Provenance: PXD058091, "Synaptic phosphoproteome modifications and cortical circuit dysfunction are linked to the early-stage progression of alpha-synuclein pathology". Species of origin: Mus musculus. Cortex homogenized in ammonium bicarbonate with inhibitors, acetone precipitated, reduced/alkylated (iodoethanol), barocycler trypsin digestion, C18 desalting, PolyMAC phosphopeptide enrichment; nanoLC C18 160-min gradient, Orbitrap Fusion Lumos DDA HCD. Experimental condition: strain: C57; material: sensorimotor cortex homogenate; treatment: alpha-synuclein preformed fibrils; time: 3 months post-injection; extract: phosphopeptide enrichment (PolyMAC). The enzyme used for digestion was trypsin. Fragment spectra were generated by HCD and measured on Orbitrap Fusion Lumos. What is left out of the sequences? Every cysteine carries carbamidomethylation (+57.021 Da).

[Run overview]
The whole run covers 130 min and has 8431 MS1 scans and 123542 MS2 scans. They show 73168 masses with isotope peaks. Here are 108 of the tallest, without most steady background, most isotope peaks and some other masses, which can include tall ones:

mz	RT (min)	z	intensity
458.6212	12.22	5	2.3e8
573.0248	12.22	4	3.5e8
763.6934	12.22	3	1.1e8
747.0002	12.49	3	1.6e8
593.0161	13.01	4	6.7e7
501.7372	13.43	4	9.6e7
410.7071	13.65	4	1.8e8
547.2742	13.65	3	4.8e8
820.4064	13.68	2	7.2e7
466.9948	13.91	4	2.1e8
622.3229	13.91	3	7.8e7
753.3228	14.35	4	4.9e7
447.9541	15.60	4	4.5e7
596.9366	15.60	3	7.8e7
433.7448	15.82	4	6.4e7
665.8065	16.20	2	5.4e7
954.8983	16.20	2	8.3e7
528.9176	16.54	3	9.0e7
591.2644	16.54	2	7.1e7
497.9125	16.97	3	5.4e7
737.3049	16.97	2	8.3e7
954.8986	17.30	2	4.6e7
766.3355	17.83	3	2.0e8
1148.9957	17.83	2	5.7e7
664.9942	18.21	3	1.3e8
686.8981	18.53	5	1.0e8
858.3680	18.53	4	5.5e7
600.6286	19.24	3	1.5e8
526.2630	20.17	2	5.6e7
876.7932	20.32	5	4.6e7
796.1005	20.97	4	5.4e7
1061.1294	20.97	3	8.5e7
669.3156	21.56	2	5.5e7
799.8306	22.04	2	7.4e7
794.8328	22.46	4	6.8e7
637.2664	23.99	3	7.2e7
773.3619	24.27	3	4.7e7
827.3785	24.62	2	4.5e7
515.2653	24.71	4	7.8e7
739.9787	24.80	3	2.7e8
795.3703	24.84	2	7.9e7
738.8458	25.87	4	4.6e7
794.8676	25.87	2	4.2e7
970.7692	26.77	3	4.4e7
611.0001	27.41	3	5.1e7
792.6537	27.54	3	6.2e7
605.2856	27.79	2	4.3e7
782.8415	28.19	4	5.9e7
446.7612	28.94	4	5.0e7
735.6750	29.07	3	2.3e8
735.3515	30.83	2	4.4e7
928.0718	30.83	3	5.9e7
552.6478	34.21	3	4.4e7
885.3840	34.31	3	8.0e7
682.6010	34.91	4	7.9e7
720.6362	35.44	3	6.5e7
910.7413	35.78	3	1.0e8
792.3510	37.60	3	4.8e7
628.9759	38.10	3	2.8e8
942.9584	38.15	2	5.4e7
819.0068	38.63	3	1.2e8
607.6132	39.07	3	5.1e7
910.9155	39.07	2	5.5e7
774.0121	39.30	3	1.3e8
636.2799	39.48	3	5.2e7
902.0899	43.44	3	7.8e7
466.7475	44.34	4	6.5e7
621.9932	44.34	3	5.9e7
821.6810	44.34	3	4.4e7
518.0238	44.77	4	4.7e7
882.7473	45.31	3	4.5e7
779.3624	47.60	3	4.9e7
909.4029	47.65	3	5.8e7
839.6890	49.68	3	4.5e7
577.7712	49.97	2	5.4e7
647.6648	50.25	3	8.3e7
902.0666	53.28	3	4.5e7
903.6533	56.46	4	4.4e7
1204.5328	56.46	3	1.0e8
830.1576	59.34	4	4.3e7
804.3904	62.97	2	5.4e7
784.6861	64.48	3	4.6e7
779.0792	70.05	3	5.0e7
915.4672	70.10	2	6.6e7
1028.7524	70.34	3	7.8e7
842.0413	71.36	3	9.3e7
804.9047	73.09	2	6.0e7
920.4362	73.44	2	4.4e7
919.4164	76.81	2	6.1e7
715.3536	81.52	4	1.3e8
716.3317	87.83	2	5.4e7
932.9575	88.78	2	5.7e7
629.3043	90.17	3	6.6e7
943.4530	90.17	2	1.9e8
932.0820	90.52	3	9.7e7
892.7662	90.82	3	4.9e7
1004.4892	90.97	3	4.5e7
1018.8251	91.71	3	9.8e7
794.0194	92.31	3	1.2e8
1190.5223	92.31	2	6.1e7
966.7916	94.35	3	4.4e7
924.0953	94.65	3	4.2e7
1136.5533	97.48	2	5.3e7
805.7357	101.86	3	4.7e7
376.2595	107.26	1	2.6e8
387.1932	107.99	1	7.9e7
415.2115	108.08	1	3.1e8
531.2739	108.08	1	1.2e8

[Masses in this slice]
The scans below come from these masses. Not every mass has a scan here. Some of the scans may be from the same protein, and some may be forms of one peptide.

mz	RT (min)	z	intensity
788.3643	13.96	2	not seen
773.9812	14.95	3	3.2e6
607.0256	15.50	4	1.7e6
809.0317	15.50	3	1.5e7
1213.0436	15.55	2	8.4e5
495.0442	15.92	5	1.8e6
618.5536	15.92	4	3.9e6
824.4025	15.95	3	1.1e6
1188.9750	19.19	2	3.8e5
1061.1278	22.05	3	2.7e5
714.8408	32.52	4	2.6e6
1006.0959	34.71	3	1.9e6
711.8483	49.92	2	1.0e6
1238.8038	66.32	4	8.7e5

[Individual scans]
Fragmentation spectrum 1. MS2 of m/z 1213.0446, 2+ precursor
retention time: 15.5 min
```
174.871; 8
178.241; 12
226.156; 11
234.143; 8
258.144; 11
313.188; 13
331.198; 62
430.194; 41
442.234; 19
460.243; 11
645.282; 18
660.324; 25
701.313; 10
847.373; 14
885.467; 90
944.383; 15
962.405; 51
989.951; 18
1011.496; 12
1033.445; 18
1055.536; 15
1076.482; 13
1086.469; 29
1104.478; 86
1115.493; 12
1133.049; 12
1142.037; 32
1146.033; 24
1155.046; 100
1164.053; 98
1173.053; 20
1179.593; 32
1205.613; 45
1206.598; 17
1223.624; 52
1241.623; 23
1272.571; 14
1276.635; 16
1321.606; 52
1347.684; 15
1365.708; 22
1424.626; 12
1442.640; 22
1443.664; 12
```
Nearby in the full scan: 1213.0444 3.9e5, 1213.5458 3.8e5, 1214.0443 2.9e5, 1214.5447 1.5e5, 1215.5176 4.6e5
Peptide: KEGDGSATTDAAPATS[Phospho]PKAEEPSK - 98%
Protein: Neuromodulin (Gap43, P06837)
What each peak is: 226.156 -> int. PK | 234.143 -> y2 | 258.144 -> b2 | 313.188 -> y3-H2O | 331.198 -> y3 | 430.194 -> b4 | 442.234 -> y4-H2O | 460.243 -> y4 | 645.282 -> b7 | 660.324 -> y6 | 847.373 -> b9 | 885.467 -> y8 | 944.383 -> b10-H2O | 962.405 -> b10 | 1033.445 -> b11 | 1055.536 -> y10-H3PO4 | 1076.482 -> a12 | 1086.469 -> b12-H2O | 1104.478 -> b12 | 1164.053 -> parent-H3PO4(2+) | 1223.624 -> y12-H3PO4 | 1272.571 -> b14 | 1321.606 -> y12 | 1365.708 -> y14-H3PO4 | 1442.640 -> b16-H3PO4

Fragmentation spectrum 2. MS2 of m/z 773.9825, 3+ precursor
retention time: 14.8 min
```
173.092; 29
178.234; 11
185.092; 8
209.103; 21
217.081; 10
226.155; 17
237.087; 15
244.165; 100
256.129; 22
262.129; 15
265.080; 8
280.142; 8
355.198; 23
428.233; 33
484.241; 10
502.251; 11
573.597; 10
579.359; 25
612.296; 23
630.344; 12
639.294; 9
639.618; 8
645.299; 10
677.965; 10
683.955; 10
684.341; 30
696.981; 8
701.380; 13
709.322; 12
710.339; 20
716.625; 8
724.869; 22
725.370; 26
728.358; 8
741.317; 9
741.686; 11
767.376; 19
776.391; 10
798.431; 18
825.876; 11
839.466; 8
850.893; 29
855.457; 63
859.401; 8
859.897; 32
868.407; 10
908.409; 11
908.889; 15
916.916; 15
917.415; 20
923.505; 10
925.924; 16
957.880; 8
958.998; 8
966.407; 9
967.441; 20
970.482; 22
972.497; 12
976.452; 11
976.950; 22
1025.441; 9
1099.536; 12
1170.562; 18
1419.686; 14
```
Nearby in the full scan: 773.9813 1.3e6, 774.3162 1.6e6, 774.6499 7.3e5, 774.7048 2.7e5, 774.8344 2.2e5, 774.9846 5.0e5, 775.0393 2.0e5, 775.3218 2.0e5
Peptide: ATTDNS[Phospho]PSS[Phospho]KAEDGPAKEEPK via the M+1 peak - 70% or ATTDNS[Phospho]PS[Phospho]SKAEDGPAKEEPK via the M+1 peak - 15% or ATT[Phospho]DN[Deamidated]SPSS[Phospho]KAEDGPAKEEPK - 10%
Protein: Neuromodulin (Gap43, P06837)
What each peak is for the leading candidate: 173.092 -> b2 | 185.092 -> int. PS | 217.081 -> int. TD | 226.155 -> y2-H2O | 244.165 -> y2 | 256.129 -> b3-H2O | 355.198 -> y3-H2O | 428.233 -> y8(2+) | 484.241 -> y4-H2O | 502.251 -> y4 | 630.344 -> y5 | 684.341 -> y13-H3PO4(2+) | 701.380 -> y6 | 776.391 -> y15-H3PO4(2+) | 798.431 -> y7 | 855.457 -> y8 | 916.916 -> y17-H3PO4(2+) | 917.415 -> y17-H3PO4(2+) isotope | 970.482 -> y9 | 1099.536 -> y10 | 1170.562 -> y11

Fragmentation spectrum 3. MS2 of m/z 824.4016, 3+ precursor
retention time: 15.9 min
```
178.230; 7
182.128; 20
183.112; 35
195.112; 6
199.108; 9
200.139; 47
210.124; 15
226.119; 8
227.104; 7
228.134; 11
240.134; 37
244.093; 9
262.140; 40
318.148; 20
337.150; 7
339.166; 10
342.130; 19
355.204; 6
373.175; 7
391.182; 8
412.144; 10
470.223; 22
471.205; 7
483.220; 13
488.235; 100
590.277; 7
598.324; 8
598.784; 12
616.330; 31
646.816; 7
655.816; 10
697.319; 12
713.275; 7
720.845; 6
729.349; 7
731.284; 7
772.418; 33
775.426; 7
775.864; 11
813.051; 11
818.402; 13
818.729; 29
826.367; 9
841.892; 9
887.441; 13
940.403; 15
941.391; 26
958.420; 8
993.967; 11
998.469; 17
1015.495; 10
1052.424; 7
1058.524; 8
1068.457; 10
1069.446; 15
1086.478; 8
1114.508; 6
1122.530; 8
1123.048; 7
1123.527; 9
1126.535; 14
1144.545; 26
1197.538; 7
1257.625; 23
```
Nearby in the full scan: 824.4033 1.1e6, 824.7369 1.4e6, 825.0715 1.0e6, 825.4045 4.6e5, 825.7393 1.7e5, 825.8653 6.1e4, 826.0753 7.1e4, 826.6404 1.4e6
Peptide: QVEKNDEDQKIEQDGVKPEDK - 99%
Protein: Neuromodulin (Gap43, P06837)
What each peak is: 199.108 -> int. PE-CO | 200.139 -> a2 | 210.124 -> b2-H2O | 227.104 -> int. PE | 228.134 -> b2 | 244.093 -> int. DQ | 262.140 -> y2 | 339.166 -> b3-H2O | 342.130 -> int. PED | 373.175 -> y3-H2O | 391.182 -> y3 | 470.223 -> y4-H2O | 471.205 -> y4-NH3 | 488.235 -> y4 | 598.324 -> y5-H2O | 598.784 -> b10-H2O(2+) | 616.330 -> y5 | 655.816 -> b11-NH3(2+) | 697.319 -> b6-NH3 | 772.418 -> y7 | 818.402 -> parent-H2O(3+) | 818.729 -> parent-NH3(3+) | 826.367 -> b7-NH3 | 887.441 -> y8 | 940.403 -> b8-H2O | 941.391 -> b8-NH3 | 958.420 -> b8 | 993.967 -> y17(2+) | 998.469 -> y9-NH3 | 1015.495 -> y9 | 1068.457 -> b9-H2O | 1069.446 -> b9-NH3 | 1086.478 -> b9 | 1122.530 -> y19(2+) | 1126.535 -> y10-H2O | 1144.545 -> y10 | 1197.538 -> b10-NH3 | 1257.625 -> y11

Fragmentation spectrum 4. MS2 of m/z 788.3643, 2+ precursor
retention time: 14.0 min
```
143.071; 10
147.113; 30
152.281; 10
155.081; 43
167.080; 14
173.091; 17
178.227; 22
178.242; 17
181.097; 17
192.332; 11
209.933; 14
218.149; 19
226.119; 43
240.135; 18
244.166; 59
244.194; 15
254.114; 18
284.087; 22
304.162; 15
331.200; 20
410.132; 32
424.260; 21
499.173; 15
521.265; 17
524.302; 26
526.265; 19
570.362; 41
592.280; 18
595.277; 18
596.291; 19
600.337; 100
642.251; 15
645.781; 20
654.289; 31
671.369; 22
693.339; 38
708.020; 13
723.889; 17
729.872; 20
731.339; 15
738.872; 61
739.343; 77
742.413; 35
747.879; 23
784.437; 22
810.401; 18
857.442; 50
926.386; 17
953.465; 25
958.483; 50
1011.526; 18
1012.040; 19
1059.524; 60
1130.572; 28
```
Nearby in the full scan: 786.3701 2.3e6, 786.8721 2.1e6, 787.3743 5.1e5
Peptide: EGDGSATTDAAPATSPK - 99%
Protein: Neuromodulin (Gap43, P06837)
What each peak is: 147.113 -> y1 | 240.135 -> int. AAP | 244.166 -> y2 | 284.087 -> b3-H2O | 331.200 -> y3 | 499.173 -> b6-H2O | 521.265 -> y11-H2O(2+) | 600.337 -> y6 | 671.369 -> y7 | 742.413 -> y8 | 857.442 -> y9 | 958.483 -> y10 | 1059.524 -> y11 | 1130.572 -> y12

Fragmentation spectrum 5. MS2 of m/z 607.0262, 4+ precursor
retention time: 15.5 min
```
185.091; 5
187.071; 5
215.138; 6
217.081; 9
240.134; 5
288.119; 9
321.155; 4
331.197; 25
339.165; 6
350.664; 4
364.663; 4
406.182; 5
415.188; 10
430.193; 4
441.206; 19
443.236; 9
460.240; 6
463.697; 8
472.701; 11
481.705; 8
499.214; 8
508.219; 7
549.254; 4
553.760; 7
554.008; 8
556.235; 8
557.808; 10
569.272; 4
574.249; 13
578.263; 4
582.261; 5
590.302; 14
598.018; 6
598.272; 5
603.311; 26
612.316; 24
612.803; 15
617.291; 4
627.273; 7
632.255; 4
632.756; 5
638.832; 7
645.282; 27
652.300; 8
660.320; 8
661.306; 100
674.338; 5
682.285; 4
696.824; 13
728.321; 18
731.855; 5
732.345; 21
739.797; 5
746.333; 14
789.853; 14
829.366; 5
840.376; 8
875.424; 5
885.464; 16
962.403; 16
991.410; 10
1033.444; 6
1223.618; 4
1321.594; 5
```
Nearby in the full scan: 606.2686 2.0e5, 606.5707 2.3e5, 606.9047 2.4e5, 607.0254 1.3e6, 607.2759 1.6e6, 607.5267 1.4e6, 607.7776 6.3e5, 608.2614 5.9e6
Same neutral mass as scan 1, at another charge and at about the same time. The peaks in common include that scan's b7, b10, b11, y3, y4, y6, y8 and y12.
Peptide: KEGDGSATTDAAPATS[Phospho]PKAEEPSK - 85% or KEGDGSATTDAAPAT[Phospho]SPKAEEPSK - 15%
The site of the modification is ambiguous.
Protein: Neuromodulin (Gap43, P06837)
What each peak is for the leading candidate: 185.091 -> int. PS | 187.071 -> int. EG | 217.081 -> int. TD | 240.134 -> b2-H2O | 288.119 -> int. TDA | 331.197 -> y3 | 364.663 -> b8-H2O(2+) | 415.188 -> b9-H2O(2+) | 430.193 -> b4 | 441.206 -> y12(3+) | 443.236 -> y8(2+) | 460.240 -> y4 | 472.701 -> b10-H2O(2+) | 481.705 -> b10(2+) | 508.219 -> b11-H2O(2+) | 556.235 -> b6-H2O | 574.249 -> b6 | 612.316 -> y12-H3PO4(2+) | 617.291 -> a7 | 627.273 -> b7-H2O | 645.282 -> b7 | 652.300 -> y12-H2O(2+) | 660.320 -> y6 | 661.306 -> y12(2+) | 696.824 -> y13(2+) | 728.321 -> b8-H2O | 732.345 -> y14(2+) | 746.333 -> b8 | 789.853 -> y15(2+) | 829.366 -> b9-H2O | 840.376 -> y16(2+) | 885.464 -> y8 | 962.403 -> b10 | 1033.444 -> b11 | 1223.618 -> y12-H3PO4 | 1321.594 -> y12

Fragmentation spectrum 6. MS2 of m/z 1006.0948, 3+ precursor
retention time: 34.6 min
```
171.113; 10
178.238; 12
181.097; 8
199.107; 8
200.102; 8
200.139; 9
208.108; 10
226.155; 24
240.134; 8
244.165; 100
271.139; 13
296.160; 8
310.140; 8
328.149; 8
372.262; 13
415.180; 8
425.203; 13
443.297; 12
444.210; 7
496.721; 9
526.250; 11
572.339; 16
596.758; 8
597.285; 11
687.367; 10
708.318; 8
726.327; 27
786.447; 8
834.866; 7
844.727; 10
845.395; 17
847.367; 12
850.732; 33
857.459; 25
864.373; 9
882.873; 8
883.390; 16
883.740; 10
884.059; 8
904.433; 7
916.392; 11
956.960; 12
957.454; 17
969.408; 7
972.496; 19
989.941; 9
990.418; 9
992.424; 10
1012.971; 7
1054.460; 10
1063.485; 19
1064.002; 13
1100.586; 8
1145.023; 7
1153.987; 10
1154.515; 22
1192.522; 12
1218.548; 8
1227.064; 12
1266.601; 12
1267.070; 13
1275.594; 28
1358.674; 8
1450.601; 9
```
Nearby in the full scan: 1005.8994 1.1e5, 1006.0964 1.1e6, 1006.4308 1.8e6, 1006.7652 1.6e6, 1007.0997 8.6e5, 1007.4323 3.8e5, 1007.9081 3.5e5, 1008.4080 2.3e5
Peptide: AAQPPTETAES[Phospho]S[Phospho]QAEEEKDAVDEAKPK - 30% or AAQPPTET[Phospho]AES[Phospho]SQAEEEKDAVDEAKPK - 15% or AAQPPT[Phospho]ETAES[Phospho]SQAEEEKDAVDEAKPK - 15% or AAQPPTET[Phospho]AESS[Phospho]QAEEEKDAVDEAKPK - 10%
The site of the modification is ambiguous.
Protein: Neuromodulin (Gap43, P06837), if the peptide is right
What each peak is for the leading candidate: 226.155 -> y2-H2O | 244.165 -> y2 | 271.139 -> b3 | 296.160 -> int. PPT | 310.140 -> int. PTE-H2O | 328.149 -> int. PTE | 372.262 -> y3 | 415.180 -> int. AVDE | 425.203 -> int. PPTE | 443.297 -> y4 | 444.210 -> int. EKDA | 526.250 -> int. PPTET | 572.339 -> y5 | 597.285 -> int. PPTETA | 687.367 -> y6 | 972.496 -> y9 | 1100.586 -> y10 | 1358.674 -> y12

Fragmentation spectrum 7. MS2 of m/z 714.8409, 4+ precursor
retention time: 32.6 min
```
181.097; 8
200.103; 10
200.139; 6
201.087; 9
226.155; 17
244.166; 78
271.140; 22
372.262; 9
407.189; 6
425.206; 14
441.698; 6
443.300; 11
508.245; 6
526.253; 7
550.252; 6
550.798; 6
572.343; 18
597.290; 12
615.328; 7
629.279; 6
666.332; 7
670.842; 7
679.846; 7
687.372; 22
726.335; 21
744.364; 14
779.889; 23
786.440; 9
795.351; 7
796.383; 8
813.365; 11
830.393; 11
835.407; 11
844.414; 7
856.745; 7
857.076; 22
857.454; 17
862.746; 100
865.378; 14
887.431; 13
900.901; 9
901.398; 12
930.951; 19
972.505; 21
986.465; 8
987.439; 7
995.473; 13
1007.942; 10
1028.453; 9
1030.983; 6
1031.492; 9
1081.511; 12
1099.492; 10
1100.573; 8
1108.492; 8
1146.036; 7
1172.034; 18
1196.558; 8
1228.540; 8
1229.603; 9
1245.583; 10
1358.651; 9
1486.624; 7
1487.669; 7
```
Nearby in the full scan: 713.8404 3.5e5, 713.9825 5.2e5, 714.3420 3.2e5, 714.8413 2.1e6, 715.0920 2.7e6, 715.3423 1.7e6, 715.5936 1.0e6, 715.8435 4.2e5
Peptide: AAQPPTETAESSQAEEEKDAVDEAKPK - 99%
Protein: Neuromodulin (Gap43, P06837)
What each peak is: 200.103 -> int. AQ | 200.139 -> int. AK | 201.087 -> int. AE | 226.155 -> y2-H2O | 244.166 -> y2 | 271.140 -> b3 | 372.262 -> y3 | 425.206 -> int. PPTE | 443.300 -> y4 | 526.253 -> int. PPTET | 550.798 -> y10(2+) | 572.343 -> y5 | 597.290 -> int. PPTETA | 615.328 -> y11(2+) | 629.279 -> int. PTETAE | 670.842 -> y12-H2O(2+) | 679.846 -> y12(2+) | 687.372 -> y6 | 744.364 -> y13(2+) | 779.889 -> y14(2+) | 786.440 -> y7 | 796.383 -> b8 | 830.393 -> y23(3+) | 835.407 -> y15-NH3(2+) | 862.746 -> y24(3+) | 887.431 -> y16(2+) | 930.951 -> y17(2+) | 972.505 -> y9 | 986.465 -> y18-H2O(2+) | 995.473 -> y18(2+) | 1030.983 -> y19(2+) | 1031.492 -> y19(2+) isotope | 1081.511 -> y20(2+) | 1146.036 -> y21(2+) | 1196.558 -> y22(2+)

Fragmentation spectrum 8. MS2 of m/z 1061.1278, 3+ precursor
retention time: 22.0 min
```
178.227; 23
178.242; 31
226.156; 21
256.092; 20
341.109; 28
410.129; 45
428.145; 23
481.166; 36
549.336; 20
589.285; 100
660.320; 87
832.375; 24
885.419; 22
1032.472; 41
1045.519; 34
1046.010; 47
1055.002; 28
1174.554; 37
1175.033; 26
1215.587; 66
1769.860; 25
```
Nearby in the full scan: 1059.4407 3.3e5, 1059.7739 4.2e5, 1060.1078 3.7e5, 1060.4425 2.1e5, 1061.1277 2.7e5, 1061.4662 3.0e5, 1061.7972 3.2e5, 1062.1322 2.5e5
Peptide: EGDGSATTDAAPATS[Phospho]PKAEEPSKAGDAPSEEK - 50%
Protein: Neuromodulin (Gap43, P06837), if the peptide is right
What each peak is: 226.156 -> int. PK | 341.109 -> b4-H2O | 428.145 -> b5-H2O | 589.285 -> y5 | 660.320 -> y6 | 832.375 -> y8 | 1174.554 -> y23(2+) | 1215.587 -> y12 | 1769.860 -> y17

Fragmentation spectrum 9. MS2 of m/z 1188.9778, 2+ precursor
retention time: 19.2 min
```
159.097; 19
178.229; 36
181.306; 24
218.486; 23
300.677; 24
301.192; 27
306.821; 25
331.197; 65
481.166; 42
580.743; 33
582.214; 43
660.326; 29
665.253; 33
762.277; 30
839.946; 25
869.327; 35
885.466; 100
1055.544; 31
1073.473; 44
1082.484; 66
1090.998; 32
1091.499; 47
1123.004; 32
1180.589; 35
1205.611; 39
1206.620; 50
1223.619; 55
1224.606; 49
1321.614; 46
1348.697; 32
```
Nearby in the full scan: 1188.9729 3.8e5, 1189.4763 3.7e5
Peptide: EGDGS[Phospho]ATTDAAPATS[Phospho]PKAEEPSK - 25% or EGDGSAT[Phospho]TDAAPATS[Phospho]PKAEEPSK - 15% or EGDGSATT[Phospho]DAAPATS[Phospho]PKAEEPSK - 15%
The site of the modification is ambiguous.
Protein: Neuromodulin (Gap43, P06837), if the peptide is right
What each peak is for the leading candidate: 331.197 -> y3 | 660.326 -> y6 | 885.466 -> y8 | 1055.544 -> y10-H3PO4 | 1223.619 -> y12-H3PO4 | 1321.614 -> y12

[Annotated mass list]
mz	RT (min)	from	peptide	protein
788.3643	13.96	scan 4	EGDGSATTDAAPATSPK	Gap43
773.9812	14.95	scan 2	ATTDNS[Phospho]PSS[Phospho]KAEDGPAKEEPK via the M+1 peak (modification uncertain)	Gap43
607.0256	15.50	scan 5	KEGDGSATTDAAPATS[Phospho]PKAEEPSK (site uncertain)	Gap43
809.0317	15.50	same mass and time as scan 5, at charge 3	KEGDGSATTDAAPATS[Phospho]PKAEEPSK (site uncertain)	Gap43
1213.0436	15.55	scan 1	KEGDGSATTDAAPATS[Phospho]PKAEEPSK	Gap43
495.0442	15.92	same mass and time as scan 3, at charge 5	QVEKNDEDQKIEQDGVKPEDK	Gap43
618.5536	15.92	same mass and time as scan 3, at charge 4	QVEKNDEDQKIEQDGVKPEDK	Gap43
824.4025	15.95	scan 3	QVEKNDEDQKIEQDGVKPEDK	Gap43
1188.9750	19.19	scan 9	EGDGS[Phospho]ATTDAAPATS[Phospho]PKAEEPSK (only a guess)	Gap43, if the peptide is right
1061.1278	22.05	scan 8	EGDGSATTDAAPATS[Phospho]PKAEEPSKAGDAPSEEK (uncertain)	Gap43, if the peptide is right
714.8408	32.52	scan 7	AAQPPTETAESSQAEEEKDAVDEAKPK	Gap43
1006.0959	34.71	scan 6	AAQPPTETAES[Phospho]S[Phospho]QAEEEKDAVDEAKPK (only a guess)	Gap43, if the peptide is right
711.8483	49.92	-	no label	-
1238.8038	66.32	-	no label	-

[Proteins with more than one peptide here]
- Scans 1, 2, 3, 4, 5 and 7: 5 peptides of Neuromodulin (Gap43, P06837). These scans cover residues 10-30, 81-104, 137-157 and 182-208 of its 227 residues. Scans 6, 8 and 9 may belong here too.